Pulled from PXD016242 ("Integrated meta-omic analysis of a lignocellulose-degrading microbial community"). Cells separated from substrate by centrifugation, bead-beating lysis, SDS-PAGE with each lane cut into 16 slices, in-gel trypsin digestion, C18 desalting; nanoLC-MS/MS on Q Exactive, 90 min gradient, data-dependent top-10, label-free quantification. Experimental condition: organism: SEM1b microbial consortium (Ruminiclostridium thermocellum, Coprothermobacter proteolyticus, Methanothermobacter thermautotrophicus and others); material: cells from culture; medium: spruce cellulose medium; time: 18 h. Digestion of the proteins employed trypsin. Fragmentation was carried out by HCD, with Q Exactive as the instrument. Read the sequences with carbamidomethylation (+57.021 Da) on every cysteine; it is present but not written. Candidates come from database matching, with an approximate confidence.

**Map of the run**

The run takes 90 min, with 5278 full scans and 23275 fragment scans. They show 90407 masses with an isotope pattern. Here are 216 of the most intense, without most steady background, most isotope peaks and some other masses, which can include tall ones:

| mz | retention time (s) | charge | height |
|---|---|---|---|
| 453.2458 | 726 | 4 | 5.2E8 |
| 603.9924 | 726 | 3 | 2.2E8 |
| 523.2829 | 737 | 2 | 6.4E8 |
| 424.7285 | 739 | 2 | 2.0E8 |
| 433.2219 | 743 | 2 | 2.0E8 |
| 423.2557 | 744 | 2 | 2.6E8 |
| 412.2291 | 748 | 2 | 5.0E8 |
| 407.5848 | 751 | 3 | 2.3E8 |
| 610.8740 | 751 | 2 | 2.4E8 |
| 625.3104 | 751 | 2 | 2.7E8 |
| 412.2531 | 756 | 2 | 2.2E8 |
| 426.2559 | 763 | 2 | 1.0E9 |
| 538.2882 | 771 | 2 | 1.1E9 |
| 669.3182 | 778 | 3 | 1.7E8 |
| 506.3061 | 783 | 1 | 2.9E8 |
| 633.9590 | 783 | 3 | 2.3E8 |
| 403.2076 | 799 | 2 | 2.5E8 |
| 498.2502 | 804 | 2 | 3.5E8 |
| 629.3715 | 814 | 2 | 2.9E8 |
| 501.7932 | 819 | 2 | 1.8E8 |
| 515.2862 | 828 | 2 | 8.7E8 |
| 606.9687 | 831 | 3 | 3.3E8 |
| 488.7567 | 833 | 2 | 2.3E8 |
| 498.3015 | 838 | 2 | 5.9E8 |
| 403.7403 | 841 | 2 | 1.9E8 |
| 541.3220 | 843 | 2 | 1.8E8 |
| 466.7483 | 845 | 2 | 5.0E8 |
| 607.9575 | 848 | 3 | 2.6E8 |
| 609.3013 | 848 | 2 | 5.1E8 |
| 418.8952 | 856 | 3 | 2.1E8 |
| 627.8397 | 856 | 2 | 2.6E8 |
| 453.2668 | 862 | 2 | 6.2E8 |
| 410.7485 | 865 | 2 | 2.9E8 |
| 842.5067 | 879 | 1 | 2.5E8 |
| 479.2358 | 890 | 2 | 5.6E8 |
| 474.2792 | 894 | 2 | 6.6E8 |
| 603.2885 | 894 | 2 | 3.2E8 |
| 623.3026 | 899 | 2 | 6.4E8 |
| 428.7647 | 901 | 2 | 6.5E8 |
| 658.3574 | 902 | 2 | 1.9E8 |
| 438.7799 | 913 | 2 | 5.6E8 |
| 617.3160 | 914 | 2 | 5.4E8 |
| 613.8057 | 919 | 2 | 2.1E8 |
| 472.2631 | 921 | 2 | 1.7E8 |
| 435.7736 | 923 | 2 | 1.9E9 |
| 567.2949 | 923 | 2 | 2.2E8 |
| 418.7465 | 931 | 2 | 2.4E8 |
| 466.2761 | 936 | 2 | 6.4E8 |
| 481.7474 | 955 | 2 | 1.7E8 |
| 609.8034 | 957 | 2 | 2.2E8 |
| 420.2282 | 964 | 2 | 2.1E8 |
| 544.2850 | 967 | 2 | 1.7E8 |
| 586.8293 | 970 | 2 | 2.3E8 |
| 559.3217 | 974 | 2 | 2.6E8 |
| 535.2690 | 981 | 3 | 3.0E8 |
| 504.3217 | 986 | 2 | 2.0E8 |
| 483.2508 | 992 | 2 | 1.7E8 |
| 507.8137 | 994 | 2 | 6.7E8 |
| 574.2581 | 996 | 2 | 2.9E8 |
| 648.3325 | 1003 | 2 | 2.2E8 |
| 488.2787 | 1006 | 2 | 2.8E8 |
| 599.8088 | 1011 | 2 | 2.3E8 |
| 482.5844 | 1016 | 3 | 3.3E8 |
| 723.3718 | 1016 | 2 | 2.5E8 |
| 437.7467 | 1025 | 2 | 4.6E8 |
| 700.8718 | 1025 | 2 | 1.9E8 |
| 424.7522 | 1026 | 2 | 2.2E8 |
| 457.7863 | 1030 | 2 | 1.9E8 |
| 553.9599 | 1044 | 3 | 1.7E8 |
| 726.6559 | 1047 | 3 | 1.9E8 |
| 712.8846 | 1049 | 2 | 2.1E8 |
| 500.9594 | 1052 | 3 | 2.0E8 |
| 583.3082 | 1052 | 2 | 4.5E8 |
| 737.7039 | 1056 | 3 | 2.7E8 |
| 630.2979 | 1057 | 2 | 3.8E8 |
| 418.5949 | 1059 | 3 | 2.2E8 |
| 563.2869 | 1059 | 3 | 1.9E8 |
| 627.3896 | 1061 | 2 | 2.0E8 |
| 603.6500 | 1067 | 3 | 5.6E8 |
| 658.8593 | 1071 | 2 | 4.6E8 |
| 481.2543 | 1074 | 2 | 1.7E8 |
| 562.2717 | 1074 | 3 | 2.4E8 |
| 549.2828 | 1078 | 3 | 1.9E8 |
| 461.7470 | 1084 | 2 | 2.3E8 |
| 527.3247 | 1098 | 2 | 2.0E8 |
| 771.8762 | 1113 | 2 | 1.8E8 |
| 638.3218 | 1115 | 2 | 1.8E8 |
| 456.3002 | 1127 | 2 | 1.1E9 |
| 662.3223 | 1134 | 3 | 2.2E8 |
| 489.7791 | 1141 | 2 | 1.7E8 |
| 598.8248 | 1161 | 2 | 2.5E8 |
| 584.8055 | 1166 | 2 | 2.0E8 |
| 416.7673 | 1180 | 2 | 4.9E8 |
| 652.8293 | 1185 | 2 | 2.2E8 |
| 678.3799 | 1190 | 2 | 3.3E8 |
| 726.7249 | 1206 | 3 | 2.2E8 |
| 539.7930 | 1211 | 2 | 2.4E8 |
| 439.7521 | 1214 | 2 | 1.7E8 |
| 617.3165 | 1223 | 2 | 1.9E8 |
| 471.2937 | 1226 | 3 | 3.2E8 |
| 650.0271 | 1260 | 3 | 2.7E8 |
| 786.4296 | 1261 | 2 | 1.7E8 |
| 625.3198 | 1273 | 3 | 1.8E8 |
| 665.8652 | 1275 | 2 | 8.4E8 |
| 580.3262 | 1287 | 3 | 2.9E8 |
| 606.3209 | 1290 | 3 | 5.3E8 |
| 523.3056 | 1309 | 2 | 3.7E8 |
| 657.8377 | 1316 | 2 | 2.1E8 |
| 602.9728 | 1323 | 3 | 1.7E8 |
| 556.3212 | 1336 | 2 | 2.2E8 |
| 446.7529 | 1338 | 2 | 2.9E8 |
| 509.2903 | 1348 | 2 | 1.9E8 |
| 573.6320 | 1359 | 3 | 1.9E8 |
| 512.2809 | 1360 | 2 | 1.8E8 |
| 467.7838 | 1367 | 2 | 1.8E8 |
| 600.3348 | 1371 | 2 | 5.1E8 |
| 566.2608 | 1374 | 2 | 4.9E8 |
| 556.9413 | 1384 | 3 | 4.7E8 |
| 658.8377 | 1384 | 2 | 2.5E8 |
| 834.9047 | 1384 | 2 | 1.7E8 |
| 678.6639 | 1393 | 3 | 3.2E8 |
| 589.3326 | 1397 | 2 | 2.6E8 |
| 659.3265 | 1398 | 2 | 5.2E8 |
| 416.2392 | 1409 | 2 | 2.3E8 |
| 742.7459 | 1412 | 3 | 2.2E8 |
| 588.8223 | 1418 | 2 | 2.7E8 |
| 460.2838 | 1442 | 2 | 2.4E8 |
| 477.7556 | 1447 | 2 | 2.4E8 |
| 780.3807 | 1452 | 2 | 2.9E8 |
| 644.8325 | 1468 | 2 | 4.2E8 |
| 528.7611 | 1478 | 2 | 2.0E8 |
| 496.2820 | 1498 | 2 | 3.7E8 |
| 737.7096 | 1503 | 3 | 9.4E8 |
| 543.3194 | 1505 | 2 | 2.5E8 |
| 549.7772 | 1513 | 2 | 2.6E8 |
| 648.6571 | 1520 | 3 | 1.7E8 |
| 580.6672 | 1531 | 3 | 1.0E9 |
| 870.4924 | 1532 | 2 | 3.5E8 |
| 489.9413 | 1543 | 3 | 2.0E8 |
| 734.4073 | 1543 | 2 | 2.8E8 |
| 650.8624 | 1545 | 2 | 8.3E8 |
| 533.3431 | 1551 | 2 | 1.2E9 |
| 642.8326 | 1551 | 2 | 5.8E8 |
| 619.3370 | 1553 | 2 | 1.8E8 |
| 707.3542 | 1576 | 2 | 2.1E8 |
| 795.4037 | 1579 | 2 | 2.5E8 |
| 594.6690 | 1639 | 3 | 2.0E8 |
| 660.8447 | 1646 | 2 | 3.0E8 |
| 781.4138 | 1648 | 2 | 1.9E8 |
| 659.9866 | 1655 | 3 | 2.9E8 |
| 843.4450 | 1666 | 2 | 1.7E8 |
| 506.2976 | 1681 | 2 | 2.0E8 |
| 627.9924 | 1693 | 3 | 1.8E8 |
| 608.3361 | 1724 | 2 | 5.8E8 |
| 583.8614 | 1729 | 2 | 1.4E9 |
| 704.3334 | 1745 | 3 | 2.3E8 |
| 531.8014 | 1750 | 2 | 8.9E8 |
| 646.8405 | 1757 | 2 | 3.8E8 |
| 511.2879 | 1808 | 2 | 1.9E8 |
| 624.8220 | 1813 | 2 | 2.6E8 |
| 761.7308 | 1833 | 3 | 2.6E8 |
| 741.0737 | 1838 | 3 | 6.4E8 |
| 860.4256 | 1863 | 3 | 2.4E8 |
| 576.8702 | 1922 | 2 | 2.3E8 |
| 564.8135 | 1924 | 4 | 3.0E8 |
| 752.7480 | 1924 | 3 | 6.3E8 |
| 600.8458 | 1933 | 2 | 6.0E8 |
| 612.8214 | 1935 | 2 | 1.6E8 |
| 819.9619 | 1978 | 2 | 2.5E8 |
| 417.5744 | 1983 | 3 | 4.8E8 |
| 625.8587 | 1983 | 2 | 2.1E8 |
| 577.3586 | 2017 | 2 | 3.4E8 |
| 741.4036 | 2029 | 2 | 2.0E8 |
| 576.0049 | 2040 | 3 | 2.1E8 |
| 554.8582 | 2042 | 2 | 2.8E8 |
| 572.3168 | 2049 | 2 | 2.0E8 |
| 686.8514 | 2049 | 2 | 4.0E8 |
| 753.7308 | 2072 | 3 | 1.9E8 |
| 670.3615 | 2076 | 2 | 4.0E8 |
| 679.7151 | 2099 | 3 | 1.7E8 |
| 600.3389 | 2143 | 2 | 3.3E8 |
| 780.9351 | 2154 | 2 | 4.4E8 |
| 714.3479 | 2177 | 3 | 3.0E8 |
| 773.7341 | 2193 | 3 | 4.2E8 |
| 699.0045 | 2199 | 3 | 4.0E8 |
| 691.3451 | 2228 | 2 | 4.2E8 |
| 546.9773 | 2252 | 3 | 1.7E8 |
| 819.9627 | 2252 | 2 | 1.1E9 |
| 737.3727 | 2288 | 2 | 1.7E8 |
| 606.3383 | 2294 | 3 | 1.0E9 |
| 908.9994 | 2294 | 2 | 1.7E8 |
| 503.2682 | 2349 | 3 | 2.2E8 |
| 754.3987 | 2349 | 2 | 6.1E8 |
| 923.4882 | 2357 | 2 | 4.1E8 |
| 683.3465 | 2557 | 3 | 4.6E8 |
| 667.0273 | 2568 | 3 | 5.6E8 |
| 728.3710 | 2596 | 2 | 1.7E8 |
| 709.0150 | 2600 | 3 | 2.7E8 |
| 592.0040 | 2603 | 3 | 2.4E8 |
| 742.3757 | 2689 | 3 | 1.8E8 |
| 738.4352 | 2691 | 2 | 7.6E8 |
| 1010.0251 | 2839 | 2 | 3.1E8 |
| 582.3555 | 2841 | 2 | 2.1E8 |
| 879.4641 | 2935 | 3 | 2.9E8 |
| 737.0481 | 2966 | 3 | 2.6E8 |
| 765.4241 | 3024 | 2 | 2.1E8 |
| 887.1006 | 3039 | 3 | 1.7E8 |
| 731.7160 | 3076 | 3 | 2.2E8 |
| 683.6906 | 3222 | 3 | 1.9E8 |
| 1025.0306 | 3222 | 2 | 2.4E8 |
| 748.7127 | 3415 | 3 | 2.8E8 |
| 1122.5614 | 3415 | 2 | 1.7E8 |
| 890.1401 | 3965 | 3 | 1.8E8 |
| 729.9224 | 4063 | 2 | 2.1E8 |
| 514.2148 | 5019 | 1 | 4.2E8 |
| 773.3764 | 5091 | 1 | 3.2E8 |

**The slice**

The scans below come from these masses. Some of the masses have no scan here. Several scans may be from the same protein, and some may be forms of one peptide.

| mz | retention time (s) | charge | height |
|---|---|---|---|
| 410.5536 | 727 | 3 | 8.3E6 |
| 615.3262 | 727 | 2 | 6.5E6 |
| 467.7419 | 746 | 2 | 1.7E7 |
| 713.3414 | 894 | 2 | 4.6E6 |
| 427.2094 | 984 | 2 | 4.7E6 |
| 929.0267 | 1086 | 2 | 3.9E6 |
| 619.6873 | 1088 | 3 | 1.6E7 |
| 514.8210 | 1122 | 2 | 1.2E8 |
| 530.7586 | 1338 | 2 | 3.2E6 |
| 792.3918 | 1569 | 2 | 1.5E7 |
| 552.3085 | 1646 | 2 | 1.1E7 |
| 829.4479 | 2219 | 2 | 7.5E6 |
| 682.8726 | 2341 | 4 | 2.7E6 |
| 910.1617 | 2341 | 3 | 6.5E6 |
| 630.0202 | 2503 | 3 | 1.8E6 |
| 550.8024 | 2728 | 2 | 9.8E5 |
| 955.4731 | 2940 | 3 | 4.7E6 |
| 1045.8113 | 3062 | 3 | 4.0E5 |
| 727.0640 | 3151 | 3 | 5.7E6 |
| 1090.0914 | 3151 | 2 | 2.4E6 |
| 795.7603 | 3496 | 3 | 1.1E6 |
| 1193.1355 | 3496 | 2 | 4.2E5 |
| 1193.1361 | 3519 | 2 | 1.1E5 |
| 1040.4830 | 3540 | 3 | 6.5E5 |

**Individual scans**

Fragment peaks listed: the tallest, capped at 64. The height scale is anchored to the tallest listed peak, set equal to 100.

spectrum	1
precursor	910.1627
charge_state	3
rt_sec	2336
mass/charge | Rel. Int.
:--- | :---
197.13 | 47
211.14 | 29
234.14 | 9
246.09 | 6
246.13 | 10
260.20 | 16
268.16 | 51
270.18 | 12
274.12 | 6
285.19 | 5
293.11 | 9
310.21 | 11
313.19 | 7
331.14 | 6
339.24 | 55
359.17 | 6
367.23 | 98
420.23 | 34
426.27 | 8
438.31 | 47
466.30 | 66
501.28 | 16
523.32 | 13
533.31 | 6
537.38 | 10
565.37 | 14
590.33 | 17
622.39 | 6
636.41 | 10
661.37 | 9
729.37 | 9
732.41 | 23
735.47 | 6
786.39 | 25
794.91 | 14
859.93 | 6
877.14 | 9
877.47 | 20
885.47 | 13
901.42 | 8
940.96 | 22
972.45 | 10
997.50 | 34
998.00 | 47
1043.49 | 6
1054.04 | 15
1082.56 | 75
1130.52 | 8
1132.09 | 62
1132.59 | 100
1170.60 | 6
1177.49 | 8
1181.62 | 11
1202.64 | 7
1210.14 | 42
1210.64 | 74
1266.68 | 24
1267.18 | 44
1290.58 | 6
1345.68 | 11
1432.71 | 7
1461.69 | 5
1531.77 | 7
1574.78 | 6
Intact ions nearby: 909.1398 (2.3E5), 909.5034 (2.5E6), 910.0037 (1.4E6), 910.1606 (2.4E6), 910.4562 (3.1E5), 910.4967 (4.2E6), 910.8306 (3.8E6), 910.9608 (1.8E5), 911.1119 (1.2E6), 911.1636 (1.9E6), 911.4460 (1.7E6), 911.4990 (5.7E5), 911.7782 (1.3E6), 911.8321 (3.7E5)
Fragment annotation:
260.20 y2
420.23 y3
533.31 y4
590.33 y5
661.37 y6
732.41 y7
1345.68 y13
794.91 y15++
940.96 y17++
997.50 y18++
1054.04 y19++
1082.56 y20++
1132.09 y21++
1181.62 y22++
1210.14 y23++
1266.68 y24++
877.14 y25+++
197.13 b2
310.21 b3
367.23 b4
466.30 b5
565.37 b6
622.39 b7
735.47 b8
786.39 y15-NH3++
339.24 a4
438.31 a5
537.38 a6
211.14 internal PL
246.13 internal LC-CO
268.16 internal PLG
270.18 internal LGV
274.12 internal LC
293.11 internal YE
313.19 internal GVVG
331.14 internal GLC
523.32 internal PLGVVG
877.47 y25+++ iso1
998.00 y18++ iso1
1132.59 y21++ iso1
1210.64 y23++ iso1
1267.18 y24++ iso1
Proposed peptide: VPLGVVGIIYESRPNVTSDAAGLCIK
Confidence: firm, 99%

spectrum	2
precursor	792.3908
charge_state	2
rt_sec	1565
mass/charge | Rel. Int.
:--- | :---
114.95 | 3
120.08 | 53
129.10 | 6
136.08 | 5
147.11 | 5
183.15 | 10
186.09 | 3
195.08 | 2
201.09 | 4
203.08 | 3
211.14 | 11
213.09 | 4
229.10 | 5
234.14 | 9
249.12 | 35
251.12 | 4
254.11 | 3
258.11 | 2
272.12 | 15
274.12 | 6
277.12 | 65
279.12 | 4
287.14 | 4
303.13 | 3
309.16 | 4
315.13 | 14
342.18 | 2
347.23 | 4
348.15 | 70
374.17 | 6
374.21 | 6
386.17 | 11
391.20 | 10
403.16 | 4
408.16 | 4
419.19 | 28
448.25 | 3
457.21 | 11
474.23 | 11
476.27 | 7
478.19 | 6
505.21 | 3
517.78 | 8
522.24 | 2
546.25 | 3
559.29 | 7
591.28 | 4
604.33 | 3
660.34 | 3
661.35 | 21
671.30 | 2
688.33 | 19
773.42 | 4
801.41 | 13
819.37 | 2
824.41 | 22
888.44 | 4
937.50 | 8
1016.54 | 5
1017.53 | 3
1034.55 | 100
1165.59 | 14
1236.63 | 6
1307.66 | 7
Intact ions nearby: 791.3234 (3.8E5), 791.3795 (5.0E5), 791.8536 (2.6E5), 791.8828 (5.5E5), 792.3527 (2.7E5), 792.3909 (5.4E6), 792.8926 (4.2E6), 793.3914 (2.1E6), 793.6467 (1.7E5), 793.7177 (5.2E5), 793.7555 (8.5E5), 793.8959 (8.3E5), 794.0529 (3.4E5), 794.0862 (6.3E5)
Fragment annotation:
147.11 y1
234.14 y2
347.23 y3
604.33 y5
661.35 y6
824.41 y7
937.50 y8
1034.55 y9
517.78 y9++
1165.59 y10
1236.63 y11
1307.66 y12
277.12 b2
348.15 b3
419.19 b4
129.10 y1-H2O
1016.54 y9-H2O
1017.53 y9-NH3
249.12 a2
391.20 a4
183.15 internal PL-CO
201.09 internal EA
203.08 internal AM
211.14 internal PL
229.10 internal MP
254.11 internal EAA-H2O
258.11 internal NE[+14.0157]
272.12 internal EAA
274.12 internal AAM
315.13 internal GNE[+14.0157]
342.18 internal MPL
374.21 internal PLY
403.16 internal EAAM
478.19 internal YGNE[+14.0157]
688.33 internal PLYGNE[+14.0157]
120.08 imm F
136.08 imm Y
Proposed peptide: FEAAMPLYGNE[+14.0157]ISK
Confidence: fair, 65%

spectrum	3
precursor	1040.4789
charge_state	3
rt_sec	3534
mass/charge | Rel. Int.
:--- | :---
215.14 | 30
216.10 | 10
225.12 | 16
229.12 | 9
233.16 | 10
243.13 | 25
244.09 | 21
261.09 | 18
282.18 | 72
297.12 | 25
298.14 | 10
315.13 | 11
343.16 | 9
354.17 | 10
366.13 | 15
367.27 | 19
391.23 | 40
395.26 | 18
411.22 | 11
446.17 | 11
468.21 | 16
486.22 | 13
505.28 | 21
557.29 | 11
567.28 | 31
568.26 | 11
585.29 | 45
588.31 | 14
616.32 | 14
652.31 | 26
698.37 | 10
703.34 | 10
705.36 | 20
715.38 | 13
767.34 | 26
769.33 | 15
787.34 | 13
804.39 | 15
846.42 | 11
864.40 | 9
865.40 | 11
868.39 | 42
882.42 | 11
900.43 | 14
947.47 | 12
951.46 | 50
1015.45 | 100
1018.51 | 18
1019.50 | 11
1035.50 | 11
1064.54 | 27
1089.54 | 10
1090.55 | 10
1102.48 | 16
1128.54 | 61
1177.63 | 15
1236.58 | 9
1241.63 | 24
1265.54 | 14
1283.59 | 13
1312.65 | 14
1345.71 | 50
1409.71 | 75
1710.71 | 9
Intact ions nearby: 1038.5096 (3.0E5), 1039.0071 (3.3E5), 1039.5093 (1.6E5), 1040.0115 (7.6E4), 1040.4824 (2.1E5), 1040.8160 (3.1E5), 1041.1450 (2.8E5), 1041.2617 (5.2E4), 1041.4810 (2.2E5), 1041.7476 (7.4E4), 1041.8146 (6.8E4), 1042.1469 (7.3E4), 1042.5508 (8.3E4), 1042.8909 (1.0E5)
Fragment annotation:
391.23 y3
505.28 y4
652.31 y5
767.34 y6
868.39 y7
1015.45 y8
1128.54 y9
1241.63 y10
1312.65 y11
1409.71 y12
705.36 y12++
243.13 b2
486.22 b4
585.29 b5
787.34 b7
900.43 b8
1102.48 b10
1265.54 b11
1710.71 b15
588.31 y5-CH4SO
703.34 y6-CH4SO
804.39 y7-CH4SO
951.46 y8-CH4SO
1064.54 y9-CH4SO
1177.63 y10-CH4SO
1345.71 y12-CH4SO
225.12 b2-H2O
354.17 b3-H2O
468.21 b4-H2O
567.28 b5-H2O
568.26 b5-NH3
769.33 b7-H2O
882.42 b8-H2O
215.14 a2
557.29 a5
216.10 internal EN-CO
244.09 internal EN
261.09 internal ME
282.18 internal PAL
297.12 internal EGQ-H2O
315.13 internal EGQ
343.16 internal ENV
366.13 internal SDY
395.26 internal PALI
446.17 internal MEGQ
Proposed peptide: ELENVDSLSDYMEGQPALIFTDM[+15.9949]NPFK
Confidence: firm, 99%

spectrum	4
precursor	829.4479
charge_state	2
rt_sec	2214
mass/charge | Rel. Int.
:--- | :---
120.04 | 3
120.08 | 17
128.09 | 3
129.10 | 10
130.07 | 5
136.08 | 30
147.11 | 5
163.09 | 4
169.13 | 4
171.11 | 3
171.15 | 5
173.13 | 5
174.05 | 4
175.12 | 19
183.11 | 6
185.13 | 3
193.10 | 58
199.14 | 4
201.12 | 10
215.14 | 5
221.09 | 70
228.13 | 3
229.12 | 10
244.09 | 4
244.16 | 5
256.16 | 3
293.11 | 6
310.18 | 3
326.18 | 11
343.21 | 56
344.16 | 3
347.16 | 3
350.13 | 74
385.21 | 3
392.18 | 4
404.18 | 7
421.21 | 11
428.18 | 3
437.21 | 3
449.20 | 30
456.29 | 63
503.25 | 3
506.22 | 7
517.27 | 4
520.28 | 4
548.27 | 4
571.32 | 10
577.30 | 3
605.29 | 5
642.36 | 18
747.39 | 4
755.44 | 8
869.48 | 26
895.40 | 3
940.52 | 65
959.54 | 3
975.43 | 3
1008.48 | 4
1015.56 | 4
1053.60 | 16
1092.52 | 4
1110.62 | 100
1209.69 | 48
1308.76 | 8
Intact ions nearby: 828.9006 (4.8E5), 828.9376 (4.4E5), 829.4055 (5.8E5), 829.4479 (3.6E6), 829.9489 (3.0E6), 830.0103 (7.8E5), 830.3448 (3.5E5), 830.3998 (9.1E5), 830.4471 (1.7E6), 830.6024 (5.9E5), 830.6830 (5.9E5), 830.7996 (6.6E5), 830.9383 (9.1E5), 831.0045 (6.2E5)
Fragment annotation:
175.12 y1
343.21 y3
456.29 y4
571.32 y5
642.36 y6
755.44 y7
869.48 y8
940.52 y9
1053.60 y10
1110.62 y11
1209.69 y12
1308.76 y13
221.09 b2
350.13 b3
449.20 b4
548.27 b5
605.29 b6
326.18 y3-NH3
193.10 a2
421.21 a4
520.28 a5
577.30 a6
171.11 internal GI
171.15 internal VV-CO
185.13 internal IA
199.14 internal VV
201.12 internal EV-CO
228.13 internal NL
229.12 internal EV
256.16 internal VVG
293.11 internal YE
385.21 internal EVVG
392.18 internal YEV
136.08 imm Y
Proposed peptide: GYEVVGIANLADIPAR
Confidence: firm, 99%

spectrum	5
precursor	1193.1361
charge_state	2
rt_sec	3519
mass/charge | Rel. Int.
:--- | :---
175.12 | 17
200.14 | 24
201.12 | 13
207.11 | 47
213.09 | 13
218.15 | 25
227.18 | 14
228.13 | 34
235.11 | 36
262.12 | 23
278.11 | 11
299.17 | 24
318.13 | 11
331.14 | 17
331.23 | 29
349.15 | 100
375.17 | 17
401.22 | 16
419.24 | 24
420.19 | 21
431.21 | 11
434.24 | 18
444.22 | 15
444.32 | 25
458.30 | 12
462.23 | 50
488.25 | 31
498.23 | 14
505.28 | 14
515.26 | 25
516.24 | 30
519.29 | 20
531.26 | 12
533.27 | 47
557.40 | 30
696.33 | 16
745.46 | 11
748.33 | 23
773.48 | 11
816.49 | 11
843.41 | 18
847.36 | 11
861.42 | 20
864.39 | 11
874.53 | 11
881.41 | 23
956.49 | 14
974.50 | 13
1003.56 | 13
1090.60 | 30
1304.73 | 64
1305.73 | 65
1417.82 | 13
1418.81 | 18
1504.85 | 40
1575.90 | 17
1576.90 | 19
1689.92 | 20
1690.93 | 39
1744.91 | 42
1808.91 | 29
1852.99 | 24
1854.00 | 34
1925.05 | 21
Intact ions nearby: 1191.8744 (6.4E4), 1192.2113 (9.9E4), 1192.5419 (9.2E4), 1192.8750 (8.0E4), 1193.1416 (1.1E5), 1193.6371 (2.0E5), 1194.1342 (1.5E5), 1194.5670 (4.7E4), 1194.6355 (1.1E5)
Fragment annotation:
218.15 y2
331.23 y3
444.32 y4
557.40 y5
773.48 y7
874.53 y8
1003.56 y9
1090.60 y10
1304.73 y12
1417.82 y13
1504.85 y14
1575.90 y15
1689.92 y16
1852.99 y17
235.11 b2
349.15 b3
462.23 b4
533.27 b5
696.33 b6
881.41 b8
200.14 y2-H2O
201.12 y2-NH3
331.14 b3-H2O
444.22 b4-H2O
515.26 b5-H2O
516.24 b5-NH3
864.39 b8-NH3
207.11 a2
434.24 a4
505.28 a5
227.18 internal IL
228.13 internal NL
262.12 internal FN
278.11 internal YN
299.17 internal NLA
318.13 internal TSE
420.19 internal AYNA
431.21 internal LTSE
1305.73 y12 iso1
1418.81 y13 iso1
1576.90 y15 iso1
1690.93 y16 iso1
1854.00 y17 iso1
Proposed peptide: SFNLAYNASILTSETTDLLLAK
Confidence: firm, 99%

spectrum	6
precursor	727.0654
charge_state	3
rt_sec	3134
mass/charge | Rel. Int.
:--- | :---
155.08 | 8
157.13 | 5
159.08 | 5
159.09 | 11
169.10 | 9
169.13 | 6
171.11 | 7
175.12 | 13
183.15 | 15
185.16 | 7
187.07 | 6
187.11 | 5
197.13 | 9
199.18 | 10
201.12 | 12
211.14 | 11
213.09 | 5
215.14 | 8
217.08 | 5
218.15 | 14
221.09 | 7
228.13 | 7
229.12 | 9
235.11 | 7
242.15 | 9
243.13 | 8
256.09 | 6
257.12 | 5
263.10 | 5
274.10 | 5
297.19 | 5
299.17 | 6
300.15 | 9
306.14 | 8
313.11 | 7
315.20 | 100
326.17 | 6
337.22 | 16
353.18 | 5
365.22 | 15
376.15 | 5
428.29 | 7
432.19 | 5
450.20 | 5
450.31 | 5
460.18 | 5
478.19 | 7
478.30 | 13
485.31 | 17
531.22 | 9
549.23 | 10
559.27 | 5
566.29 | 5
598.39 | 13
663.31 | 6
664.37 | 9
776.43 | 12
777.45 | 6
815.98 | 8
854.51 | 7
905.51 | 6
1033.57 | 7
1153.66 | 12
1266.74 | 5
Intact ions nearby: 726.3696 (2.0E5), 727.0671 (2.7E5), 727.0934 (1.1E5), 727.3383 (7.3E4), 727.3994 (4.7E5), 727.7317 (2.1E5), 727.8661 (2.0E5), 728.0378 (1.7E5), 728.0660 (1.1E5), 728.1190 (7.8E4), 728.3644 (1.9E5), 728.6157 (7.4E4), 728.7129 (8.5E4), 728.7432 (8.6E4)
Fragment annotation:
218.15 y2
315.20 y3
428.29 y4
485.31 y5
598.39 y6
854.51 y8
1153.66 y11
1266.74 y12
815.98 y16++
274.10 b3
478.19 b5
549.23 b6
201.12 y2-NH3
297.19 y3-H2O
256.09 b3-H2O
313.11 b4-H2O
460.18 b5-H2O
531.22 b6-H2O
450.20 a5
155.08 internal PG
159.08 internal TG
169.10 internal AP
171.11 internal LG
183.15 internal PI-CO
187.07 internal GE
211.14 internal PI
215.14 internal EL-CO
217.08 internal DT
242.15 internal LQ
243.13 internal EL
257.12 internal QQ
299.17 internal QIG
300.15 internal LGE
306.14 internal TGF
365.22 internal PGPI
478.30 internal PGPIL
Proposed peptide: GDTGFAPGPILGELQQIGIPAK
Confidence: firm, 99%

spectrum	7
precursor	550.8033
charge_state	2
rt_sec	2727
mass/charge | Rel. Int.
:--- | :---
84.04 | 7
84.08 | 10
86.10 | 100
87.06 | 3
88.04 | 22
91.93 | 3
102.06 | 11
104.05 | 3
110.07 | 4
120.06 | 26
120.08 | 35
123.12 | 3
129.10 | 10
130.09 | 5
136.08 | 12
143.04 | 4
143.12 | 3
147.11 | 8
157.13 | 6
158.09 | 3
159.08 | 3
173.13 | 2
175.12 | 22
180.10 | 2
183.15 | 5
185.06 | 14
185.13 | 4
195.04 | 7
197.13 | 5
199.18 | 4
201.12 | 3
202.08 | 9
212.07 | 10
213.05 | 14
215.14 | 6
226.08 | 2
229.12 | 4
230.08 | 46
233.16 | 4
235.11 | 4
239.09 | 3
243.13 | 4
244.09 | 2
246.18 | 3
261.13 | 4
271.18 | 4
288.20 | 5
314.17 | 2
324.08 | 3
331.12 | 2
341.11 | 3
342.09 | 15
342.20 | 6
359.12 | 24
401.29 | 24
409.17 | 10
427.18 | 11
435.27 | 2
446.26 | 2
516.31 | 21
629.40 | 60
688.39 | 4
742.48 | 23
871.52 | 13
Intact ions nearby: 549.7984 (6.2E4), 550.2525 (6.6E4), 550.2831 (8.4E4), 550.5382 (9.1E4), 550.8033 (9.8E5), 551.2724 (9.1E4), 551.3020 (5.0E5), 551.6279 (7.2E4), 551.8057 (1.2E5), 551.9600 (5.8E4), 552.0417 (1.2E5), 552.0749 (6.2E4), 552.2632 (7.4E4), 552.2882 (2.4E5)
Fragment annotation:
175.12 y1
288.20 y2
401.29 y3
516.31 y4
629.40 y5
742.48 y6
871.52 y7
230.08 b2
359.12 b3
158.09 y1-NH3
271.18 y2-NH3
212.07 b2-H2O
213.05 b2-NH3
341.11 b3-H2O
342.09 b3-NH3
88.04 a1
202.08 a2
331.12 a3
201.12 internal LD-CO
215.14 internal EI-CO
226.08 internal NE-H2O
229.12 internal LD
243.13 internal EI
244.09 internal NE
342.20 internal ILD
84.04 imm E-H2O
86.10 imm L/I
87.06 imm N
102.06 imm E
Proposed peptide: DNEILDLLR
Confidence: firm, 99%

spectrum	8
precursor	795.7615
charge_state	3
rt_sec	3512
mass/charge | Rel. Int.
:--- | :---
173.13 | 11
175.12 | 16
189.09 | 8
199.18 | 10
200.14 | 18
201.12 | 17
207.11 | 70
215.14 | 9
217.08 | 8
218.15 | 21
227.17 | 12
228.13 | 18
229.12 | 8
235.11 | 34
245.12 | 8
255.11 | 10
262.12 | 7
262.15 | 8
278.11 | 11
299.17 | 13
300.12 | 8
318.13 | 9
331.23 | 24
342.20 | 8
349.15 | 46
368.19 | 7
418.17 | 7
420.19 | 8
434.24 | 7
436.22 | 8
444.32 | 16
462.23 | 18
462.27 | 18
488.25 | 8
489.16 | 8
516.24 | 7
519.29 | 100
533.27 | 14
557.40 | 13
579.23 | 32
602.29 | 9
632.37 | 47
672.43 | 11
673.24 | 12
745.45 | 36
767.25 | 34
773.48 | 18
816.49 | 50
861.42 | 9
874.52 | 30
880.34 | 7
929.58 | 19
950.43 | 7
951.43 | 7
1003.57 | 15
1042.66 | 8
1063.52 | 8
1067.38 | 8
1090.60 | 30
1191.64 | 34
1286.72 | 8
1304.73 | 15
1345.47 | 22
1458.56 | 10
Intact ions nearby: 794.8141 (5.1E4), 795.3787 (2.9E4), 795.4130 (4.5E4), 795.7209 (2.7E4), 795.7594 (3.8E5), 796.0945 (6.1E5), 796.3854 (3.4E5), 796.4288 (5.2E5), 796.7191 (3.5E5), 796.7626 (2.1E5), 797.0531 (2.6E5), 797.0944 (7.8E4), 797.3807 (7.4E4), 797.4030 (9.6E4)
The same neutral mass as scan 5, at another charge and at about the same time. The peaks in common include that scan's y3, y4, y5, y7, y8, y9, y10 and y12.
Fragment annotation:
218.15 y2
331.23 y3
444.32 y4
557.40 y5
672.43 y6
773.48 y7
874.52 y8
1003.57 y9
1090.60 y10
1191.64 y11
1304.73 y12
235.11 b2
349.15 b3
462.23 b4
533.27 b5
200.14 y2-H2O
201.12 y2-NH3
1286.72 y12-H2O
516.24 b5-NH3
950.43 b9-H2O
1063.52 b10-H2O
207.11 a2
434.24 a4
189.09 internal TS
199.18 internal IL-CO
215.14 internal LT
217.08 internal SE
227.17 internal IL
228.13 internal NL
229.12 internal DL
262.12 internal FN
278.11 internal YN
299.17 internal NLA
300.12 internal TSE-H2O
318.13 internal TSE
342.20 internal DLL
420.19 internal AYNA
951.43 b9-H2O iso1
Proposed peptide: SFNLAYNASILTSETTDLLLAK
Confidence: good, 90%

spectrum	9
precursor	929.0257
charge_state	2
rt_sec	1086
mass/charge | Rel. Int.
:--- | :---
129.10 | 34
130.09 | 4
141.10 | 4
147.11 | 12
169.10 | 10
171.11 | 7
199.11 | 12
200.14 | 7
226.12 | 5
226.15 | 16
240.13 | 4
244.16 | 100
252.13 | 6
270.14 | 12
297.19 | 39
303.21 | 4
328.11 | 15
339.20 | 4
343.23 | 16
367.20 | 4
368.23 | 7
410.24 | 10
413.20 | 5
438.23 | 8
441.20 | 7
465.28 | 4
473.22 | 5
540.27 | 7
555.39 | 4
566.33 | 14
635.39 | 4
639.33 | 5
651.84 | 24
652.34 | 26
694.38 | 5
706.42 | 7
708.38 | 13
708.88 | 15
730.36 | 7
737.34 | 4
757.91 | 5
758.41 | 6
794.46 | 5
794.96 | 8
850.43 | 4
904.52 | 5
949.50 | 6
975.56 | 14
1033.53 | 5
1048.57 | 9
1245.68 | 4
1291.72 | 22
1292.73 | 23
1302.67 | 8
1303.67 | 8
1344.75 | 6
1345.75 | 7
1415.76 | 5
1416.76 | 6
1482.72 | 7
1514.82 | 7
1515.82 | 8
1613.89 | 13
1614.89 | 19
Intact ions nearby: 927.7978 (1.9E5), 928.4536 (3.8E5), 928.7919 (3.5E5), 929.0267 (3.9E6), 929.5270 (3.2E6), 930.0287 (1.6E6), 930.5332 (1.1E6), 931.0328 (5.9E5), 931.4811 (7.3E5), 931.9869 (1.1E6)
Fragment annotation:
147.11 y1
244.16 y2
343.23 y3
555.39 y5
1291.72 y13
794.46 y16++
199.11 b2
270.14 b3
367.20 b4
438.23 b5
566.33 b6
904.52 b10
975.56 b11
1302.67 b14
651.84 b14++
708.38 b15++
1514.82 b16
757.91 b16++
1613.89 b17
129.10 y1-H2O
130.09 y1-NH3
226.15 y2-H2O
252.13 b3-H2O
171.11 a2
339.20 a4
410.24 a5
141.10 internal PA-CO
169.10 internal PA
200.14 internal AK
226.12 internal PGA
240.13 internal APA
297.19 internal PAK
328.11 internal PDD
368.23 internal APAK
441.20 internal PDDI
465.28 internal PAPAK
540.27 internal PDDIV
639.33 internal PDDIVV
652.34 b14++ iso1
708.88 b15++ iso1
758.41 b16++ iso1
794.96 y16++ iso1
1292.73 y13 iso1
1303.67 b14 iso1
1515.82 b16 iso1
1614.89 b17 iso1
Proposed peptide: TPAPAKPGAIAPDDIVVPK
Confidence: firm, 98%

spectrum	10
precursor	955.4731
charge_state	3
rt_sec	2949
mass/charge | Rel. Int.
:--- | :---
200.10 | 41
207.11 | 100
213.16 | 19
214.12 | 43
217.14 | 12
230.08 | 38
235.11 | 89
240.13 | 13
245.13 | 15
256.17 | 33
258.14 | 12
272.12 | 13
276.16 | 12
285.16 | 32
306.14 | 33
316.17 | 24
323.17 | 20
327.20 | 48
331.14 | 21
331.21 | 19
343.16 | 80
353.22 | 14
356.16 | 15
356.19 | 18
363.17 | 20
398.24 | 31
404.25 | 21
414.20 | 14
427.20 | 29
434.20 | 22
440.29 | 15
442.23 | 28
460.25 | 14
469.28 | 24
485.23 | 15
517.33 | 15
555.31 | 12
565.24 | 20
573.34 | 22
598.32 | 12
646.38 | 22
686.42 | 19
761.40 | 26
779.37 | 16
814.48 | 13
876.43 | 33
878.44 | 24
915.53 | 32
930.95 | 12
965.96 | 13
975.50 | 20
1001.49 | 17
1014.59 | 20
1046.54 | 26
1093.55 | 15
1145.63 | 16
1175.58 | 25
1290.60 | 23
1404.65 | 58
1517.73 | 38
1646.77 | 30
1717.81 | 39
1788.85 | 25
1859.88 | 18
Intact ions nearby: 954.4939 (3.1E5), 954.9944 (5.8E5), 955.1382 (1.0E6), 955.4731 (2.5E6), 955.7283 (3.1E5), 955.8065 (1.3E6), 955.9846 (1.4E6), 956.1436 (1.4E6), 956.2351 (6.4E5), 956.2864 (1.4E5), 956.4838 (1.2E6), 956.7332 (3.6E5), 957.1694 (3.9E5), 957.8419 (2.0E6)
Fragment annotation:
276.16 y2
404.25 y3
517.33 y4
646.38 y5
761.40 y6
876.43 y7
975.50 y8
1046.54 y9
1175.58 y10
1290.60 y11
1404.65 y12
1517.73 y13
1646.77 y14
1717.81 y15
1788.85 y16
1859.88 y17
965.96 y18++
1001.49 y19++
1093.55 y21++
235.11 b2
306.14 b3
434.20 b4
565.24 b5
258.14 y2-H2O
207.11 a2
200.10 internal AQ
214.12 internal AAA
217.14 internal ML-CO
230.08 internal ND
245.13 internal ML
256.17 internal ALA
272.12 internal AAE
285.16 internal AAAA
316.17 internal MLA
327.20 internal ALAA
331.14 internal AQM
343.16 internal IND
363.17 internal YAQ
Proposed peptide: AYAQMLALAAAAAEINDEAVDDELKEK with an M+1 precursor
Confidence: firm, 99%

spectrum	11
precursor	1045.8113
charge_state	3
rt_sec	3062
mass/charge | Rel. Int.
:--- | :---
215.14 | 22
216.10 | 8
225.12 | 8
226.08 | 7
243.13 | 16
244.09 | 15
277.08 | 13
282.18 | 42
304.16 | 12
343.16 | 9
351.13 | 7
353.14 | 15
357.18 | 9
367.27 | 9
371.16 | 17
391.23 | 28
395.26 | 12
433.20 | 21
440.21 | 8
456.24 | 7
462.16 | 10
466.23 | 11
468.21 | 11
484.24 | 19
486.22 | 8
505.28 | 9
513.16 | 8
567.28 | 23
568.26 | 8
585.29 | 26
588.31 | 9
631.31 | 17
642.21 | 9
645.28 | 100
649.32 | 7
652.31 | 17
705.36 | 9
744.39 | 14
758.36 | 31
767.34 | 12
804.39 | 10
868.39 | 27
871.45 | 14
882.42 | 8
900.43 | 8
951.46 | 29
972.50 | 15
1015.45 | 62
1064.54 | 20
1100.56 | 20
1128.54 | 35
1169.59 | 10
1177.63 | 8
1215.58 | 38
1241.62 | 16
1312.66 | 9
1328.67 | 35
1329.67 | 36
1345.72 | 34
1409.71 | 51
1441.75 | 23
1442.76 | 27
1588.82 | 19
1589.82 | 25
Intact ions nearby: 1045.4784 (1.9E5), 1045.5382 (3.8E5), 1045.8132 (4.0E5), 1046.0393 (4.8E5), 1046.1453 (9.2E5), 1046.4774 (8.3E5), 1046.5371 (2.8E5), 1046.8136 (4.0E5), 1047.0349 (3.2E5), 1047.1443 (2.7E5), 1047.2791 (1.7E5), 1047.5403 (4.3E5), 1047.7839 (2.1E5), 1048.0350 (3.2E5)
Relative to scan 3, this peptide measures about 16.00 Da heavier. The peaks in common include scan 3's y6, y7, y8, y9, y10, y11, y12 and y12++.
Fragment annotation:
391.23 y3
505.28 y4
652.31 y5
767.34 y6
868.39 y7
1015.45 y8
1128.54 y9
1241.62 y10
1312.66 y11
1409.71 y12
705.36 y12++
243.13 b2
486.22 b4
585.29 b5
900.43 b8
588.31 y5-CH4SO
804.39 y7-CH4SO
951.46 y8-CH4SO
1064.54 y9-CH4SO
1177.63 y10-CH4SO
1345.72 y12-CH4SO
225.12 b2-H2O
468.21 b4-H2O
567.28 b5-H2O
568.26 b5-NH3
882.42 b8-H2O
215.14 a2
282.18 internal PAL
343.16 internal ENV
357.18 internal LEN
395.26 internal PALI
456.24 internal LENV
462.16 internal M[+15.9949]EGQ
513.16 internal SDYM[+15.9949]
Proposed peptide: ELENVDSLSDYM[+15.9949]EGQPALIFTDM[+15.9949]NPFK
Confidence: firm, 99%

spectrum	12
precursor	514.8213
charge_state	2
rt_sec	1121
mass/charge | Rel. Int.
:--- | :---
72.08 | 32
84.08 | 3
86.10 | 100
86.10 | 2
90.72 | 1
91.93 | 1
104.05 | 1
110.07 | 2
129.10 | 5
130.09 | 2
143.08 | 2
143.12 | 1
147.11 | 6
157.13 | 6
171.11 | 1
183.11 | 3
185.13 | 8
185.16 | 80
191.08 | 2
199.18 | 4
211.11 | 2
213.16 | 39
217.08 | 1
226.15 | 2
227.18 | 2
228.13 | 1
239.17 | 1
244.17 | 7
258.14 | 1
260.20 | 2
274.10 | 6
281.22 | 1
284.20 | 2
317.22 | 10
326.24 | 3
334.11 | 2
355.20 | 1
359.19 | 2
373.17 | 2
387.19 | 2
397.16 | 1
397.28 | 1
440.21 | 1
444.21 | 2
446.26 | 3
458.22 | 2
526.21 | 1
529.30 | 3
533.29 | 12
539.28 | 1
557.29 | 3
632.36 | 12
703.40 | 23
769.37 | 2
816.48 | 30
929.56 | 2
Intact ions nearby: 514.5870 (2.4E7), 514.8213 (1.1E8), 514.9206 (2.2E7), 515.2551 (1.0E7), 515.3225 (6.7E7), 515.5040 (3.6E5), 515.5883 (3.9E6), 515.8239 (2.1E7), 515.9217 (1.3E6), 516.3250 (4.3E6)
Fragment annotation:
147.11 y1
260.20 y2
703.40 y6
816.48 y7
929.56 y8
213.16 b2
326.24 b3
129.10 y1-H2O
130.09 y1-NH3
185.16 a2
199.18 internal II-CO
227.18 internal II
228.13 internal NI
444.21 internal VTEN
458.22 internal TENI
72.08 imm V
84.08 imm K-NH3
86.10 imm L/I
Proposed peptide: VIIVTENIK
Confidence: fair, 65%

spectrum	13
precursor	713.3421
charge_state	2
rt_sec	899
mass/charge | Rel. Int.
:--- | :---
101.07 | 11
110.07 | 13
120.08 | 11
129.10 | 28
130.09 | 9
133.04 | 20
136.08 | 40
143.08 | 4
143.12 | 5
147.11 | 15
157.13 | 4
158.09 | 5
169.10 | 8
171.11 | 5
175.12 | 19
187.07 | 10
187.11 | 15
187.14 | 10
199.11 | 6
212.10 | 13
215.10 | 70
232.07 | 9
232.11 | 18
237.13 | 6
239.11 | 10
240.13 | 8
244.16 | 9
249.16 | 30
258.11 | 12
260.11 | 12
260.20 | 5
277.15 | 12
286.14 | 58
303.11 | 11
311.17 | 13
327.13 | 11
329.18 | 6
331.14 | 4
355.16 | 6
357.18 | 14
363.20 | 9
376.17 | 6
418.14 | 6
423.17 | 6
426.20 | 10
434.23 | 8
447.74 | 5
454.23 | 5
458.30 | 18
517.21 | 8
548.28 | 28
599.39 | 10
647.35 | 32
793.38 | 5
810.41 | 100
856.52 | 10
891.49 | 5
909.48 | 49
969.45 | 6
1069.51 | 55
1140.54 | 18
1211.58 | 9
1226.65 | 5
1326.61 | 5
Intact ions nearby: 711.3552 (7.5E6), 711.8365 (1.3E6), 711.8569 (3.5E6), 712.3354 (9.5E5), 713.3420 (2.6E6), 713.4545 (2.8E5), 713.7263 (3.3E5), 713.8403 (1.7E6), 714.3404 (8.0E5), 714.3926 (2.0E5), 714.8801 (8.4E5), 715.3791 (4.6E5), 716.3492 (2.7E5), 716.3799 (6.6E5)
Fragment annotation:
175.12 y1
363.20 y3
434.23 y4
548.28 y5
647.35 y6
810.41 y7
909.48 y8
1069.51 y9
1140.54 y10
1211.58 y11
1326.61 y12
215.10 b2
286.14 b3
357.18 b4
517.21 b5
158.09 y1-NH3
793.38 y7-NH3
187.11 a2
329.18 a4
143.08 internal AA
187.07 internal DA
232.07 internal AC
232.11 internal CV-CO
258.11 internal DAA
260.11 internal CV
303.11 internal AAC
331.14 internal ACV
418.14 internal DAAC
423.17 internal CVY
133.04 imm C(cam)
136.08 imm Y
Proposed peptide: VDAACVYVNASTR
Confidence: firm, 99%

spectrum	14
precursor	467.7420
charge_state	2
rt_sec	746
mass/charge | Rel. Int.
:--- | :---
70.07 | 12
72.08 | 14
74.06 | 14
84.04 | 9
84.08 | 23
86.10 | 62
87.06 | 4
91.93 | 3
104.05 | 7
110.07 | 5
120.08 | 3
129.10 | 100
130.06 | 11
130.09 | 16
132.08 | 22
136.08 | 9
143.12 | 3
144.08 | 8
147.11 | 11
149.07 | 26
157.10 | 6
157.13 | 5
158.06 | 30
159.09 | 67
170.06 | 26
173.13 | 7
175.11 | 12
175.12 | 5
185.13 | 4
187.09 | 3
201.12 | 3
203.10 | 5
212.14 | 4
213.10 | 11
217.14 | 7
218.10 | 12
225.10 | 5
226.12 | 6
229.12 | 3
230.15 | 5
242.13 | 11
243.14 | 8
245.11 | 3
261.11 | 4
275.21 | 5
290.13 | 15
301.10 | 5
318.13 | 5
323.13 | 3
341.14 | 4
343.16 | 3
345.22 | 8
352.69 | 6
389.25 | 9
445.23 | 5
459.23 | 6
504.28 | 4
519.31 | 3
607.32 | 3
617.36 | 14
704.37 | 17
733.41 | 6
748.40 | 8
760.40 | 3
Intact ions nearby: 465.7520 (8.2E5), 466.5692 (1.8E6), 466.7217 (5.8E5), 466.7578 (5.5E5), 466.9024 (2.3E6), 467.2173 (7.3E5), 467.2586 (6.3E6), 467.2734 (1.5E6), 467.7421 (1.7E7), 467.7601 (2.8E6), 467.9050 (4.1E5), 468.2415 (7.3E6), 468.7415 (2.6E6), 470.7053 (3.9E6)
Fragment annotation:
147.11 y1
275.21 y2
389.25 y3
504.28 y4
617.36 y5
748.40 y6
318.13 b2
129.10 y1-H2O
130.09 y1-NH3
290.13 a2
459.23 p-NH3++
343.16 internal IDN
84.08 imm K-NH3
86.10 imm L/I
87.06 imm N
104.05 imm M
159.09 imm W
Proposed peptide: WMIDNKK
Confidence: firm, 99%

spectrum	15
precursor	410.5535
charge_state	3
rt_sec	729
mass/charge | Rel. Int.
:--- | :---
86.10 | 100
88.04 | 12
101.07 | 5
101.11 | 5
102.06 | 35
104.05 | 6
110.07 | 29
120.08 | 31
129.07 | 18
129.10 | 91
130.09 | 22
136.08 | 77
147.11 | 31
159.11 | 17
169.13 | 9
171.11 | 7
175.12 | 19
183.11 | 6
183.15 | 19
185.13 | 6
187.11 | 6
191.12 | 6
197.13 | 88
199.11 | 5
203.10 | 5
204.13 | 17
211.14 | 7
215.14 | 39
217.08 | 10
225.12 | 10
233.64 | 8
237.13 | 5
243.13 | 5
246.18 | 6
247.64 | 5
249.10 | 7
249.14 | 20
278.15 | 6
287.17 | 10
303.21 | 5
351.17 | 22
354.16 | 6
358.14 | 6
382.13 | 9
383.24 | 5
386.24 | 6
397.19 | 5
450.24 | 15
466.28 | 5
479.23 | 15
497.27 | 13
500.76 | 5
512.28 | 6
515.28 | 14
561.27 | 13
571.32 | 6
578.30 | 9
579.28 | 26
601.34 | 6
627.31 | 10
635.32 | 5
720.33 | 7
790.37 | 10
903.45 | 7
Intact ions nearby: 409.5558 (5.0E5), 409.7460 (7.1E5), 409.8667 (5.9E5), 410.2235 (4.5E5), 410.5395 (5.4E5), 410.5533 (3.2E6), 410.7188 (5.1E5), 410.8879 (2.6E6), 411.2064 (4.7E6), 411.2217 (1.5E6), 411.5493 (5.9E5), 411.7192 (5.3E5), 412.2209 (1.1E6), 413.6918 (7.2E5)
Fragment annotation:
147.11 y1
246.18 y2
383.24 y3
512.28 y4
627.31 y5
790.37 y6
903.45 y7
500.76 y8++
129.10 y1-H2O
130.09 y1-NH3
247.64 y4-H2O++
101.11 a1
382.13 internal DEH
86.10 imm L/I
88.04 imm D
102.06 imm E
110.07 imm H
136.08 imm Y
Proposed peptide: KTPLYDEHVK
Confidence: good, 90%

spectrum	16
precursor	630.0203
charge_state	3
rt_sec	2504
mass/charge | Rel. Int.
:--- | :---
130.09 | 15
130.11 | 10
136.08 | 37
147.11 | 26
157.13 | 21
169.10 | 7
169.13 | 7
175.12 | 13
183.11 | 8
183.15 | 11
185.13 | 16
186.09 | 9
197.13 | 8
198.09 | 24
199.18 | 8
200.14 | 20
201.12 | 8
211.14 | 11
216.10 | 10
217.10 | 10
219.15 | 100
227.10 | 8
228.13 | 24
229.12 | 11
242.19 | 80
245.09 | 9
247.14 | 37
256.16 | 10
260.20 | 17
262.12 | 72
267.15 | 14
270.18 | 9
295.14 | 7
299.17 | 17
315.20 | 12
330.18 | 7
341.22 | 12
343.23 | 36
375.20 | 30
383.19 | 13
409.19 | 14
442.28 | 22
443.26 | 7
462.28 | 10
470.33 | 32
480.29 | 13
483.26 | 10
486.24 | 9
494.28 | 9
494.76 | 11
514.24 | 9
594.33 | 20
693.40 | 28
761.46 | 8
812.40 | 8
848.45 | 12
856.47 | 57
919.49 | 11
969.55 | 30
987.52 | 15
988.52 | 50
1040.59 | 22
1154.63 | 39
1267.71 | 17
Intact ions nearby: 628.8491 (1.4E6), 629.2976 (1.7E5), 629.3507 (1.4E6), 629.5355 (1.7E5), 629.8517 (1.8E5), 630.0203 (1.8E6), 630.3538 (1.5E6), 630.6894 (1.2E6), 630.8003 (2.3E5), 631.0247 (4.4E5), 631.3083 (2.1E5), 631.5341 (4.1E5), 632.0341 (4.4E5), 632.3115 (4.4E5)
Fragment annotation:
147.11 y1
343.23 y3
480.29 y4
594.33 y5
693.40 y6
856.47 y7
969.55 y8
1040.59 y9
1154.63 y10
1267.71 y11
247.14 b2
919.49 b8
130.09 y1-NH3
462.28 y4-H2O
219.15 a2
299.17 internal LNA
341.22 internal NLL
375.20 internal FNL
409.19 internal FFN
514.24 internal YVNH
136.08 imm Y
Proposed peptide: VFFNLLNALYVNHPVK
Confidence: firm, 99%

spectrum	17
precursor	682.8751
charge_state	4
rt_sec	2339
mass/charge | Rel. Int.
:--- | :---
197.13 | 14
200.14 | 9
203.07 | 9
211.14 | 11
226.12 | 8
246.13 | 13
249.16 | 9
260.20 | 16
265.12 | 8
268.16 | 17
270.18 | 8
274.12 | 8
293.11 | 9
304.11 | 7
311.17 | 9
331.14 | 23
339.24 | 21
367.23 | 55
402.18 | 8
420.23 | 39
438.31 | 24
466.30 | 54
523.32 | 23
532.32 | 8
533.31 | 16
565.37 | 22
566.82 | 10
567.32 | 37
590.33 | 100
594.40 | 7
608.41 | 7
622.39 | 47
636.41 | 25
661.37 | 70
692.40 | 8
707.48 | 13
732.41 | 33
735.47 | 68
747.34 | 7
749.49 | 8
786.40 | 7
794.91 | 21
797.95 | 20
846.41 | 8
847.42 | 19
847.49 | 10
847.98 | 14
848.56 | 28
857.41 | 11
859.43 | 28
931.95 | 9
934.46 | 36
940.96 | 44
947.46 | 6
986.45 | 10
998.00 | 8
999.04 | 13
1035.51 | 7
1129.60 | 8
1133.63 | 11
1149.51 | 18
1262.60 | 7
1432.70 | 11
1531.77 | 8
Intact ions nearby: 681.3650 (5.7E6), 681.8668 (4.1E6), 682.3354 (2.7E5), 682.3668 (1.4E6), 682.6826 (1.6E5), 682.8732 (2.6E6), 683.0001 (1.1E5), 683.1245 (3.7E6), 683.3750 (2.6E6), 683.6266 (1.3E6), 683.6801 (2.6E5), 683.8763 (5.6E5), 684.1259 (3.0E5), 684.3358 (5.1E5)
The same neutral mass as scan 1, in a different charge state and at about the same time. Shared peaks include scan 1's y2, y3, y4, y5, y6, y7, y15++ and y17++.
Fragment annotation:
260.20 y2
420.23 y3
533.31 y4
590.33 y5
661.37 y6
732.41 y7
934.46 y9
1035.51 y10
794.91 y15++
859.43 y16++
940.96 y17++
197.13 b2
367.23 b4
466.30 b5
565.37 b6
622.39 b7
735.47 b8
848.56 b9
692.40 b13++
797.95 b15++
847.49 b16++
999.04 b19++
931.95 y17-H2O++
339.24 a4
438.31 a5
594.40 a7
707.48 a8
203.07 internal SD
211.14 internal PL
246.13 internal LC-CO
265.12 internal YE-CO
268.16 internal PLG
270.18 internal LGV
274.12 internal LC
293.11 internal YE
304.11 internal TSD
311.17 internal PNV
331.14 internal GLC
402.18 internal AGLC
523.32 internal PLGVVG
847.98 b16++ iso1
Proposed peptide: VPLGVVGIIYESRPNVTSDAAGLCIK
Confidence: firm, 98%

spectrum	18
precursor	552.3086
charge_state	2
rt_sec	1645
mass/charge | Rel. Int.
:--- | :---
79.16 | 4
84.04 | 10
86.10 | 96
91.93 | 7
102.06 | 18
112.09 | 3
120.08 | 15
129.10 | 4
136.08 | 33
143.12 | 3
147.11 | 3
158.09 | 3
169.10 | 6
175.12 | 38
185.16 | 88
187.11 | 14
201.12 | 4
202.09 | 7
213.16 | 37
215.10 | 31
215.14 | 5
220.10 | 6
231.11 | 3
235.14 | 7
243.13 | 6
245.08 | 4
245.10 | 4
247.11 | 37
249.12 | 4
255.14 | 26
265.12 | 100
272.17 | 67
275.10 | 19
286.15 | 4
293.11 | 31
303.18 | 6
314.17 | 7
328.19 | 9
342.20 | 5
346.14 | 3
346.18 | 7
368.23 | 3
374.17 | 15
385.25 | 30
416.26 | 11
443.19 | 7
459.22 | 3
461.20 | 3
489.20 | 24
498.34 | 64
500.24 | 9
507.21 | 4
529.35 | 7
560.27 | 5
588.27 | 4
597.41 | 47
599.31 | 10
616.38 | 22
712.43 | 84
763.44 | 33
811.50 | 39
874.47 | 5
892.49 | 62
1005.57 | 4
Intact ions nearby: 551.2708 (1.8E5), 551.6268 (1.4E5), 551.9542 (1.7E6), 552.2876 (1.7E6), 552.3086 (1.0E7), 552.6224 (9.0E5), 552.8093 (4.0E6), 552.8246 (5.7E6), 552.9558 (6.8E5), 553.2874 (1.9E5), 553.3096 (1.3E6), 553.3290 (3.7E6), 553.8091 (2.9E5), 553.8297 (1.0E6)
Fragment annotation: -
Proposed peptide: no reliable match

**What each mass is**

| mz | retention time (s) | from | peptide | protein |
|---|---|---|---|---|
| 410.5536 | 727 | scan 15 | KTPLYDEHVK | gcvT |
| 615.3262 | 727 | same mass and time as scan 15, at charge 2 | KTPLYDEHVK | gcvT |
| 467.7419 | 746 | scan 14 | WMIDNKK | gcvT |
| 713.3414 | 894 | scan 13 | VDAACVYVNASTR | proA |
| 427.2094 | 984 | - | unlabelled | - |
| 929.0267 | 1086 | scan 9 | TPAPAKPGAIAPDDIVVPK | rpl10 |
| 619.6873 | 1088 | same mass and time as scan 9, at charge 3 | TPAPAKPGAIAPDDIVVPK | rpl10 |
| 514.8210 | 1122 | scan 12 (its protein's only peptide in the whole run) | VIIVTENIK (uncertain) | Uncharacterized protein (F4LSK1), if the peptide is right (rests on one peptide) |
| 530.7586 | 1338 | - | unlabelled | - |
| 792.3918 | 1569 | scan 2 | FEAAMPLYGNE[+14.0157]ISK (uncertain) | gcvT, if the peptide is right |
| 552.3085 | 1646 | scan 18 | unlabelled | - |
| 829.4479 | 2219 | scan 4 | GYEVVGIANLADIPAR | rpl10 |
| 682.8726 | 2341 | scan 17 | VPLGVVGIIYESRPNVTSDAAGLCIK | proA |
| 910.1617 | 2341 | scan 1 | VPLGVVGIIYESRPNVTSDAAGLCIK | proA |
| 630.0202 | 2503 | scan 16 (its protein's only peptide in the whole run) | VFFNLLNALYVNHPVK | M16 family peptidase (L7VUB3) (rests on one peptide) |
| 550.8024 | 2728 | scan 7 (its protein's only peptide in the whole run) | DNEILDLLR | Csm6 6H domain-containing protein (O27148) (rests on one peptide) |
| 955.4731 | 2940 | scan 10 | AYAQMLALAAAAAEINDEAVDDELKEK with an M+1 precursor | rpl10 |
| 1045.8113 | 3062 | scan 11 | ELENVDSLSDYM[+15.9949]EGQPALIFTDM[+15.9949]NPFK | rpl10 |
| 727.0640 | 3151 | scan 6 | GDTGFAPGPILGELQQIGIPAK | rpl10 |
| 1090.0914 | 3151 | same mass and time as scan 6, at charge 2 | GDTGFAPGPILGELQQIGIPAK | rpl10 |
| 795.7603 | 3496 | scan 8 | SFNLAYNASILTSETTDLLLAK | rpl10 |
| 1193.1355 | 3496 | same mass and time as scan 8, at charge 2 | SFNLAYNASILTSETTDLLLAK | rpl10 |
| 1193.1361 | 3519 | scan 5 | SFNLAYNASILTSETTDLLLAK | rpl10 |
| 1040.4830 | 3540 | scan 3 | ELENVDSLSDYMEGQPALIFTDM[+15.9949]NPFK | rpl10 |

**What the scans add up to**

- Scans 1, 13 and 17: 2 peptides of Gamma-glutamyl phosphate reductase (proA, F4LRA8, Tepidanaerobacter acetatoxydans). These scans cover residues 111-136 and 356-368 of its 414 residues.
- Scans 3, 4, 5, 6, 8, 9, 10 and 11: 6 peptides of Large ribosomal subunit protein uL10 (rpl10, O27717, Methanothermobacter thermautotrophicus). These scans cover residues 21-36, 69-95, 105-145 and 247-295 of its 336 residues.
- Scans 14 and 15: 2 peptides of Aminomethyltransferase (gcvT, A0A1H2VIG7, Tepidimicrobium xylanilyticum). These scans cover residues 5-14 and 124-130 of its 365 residues. Scan 2 may belong here too.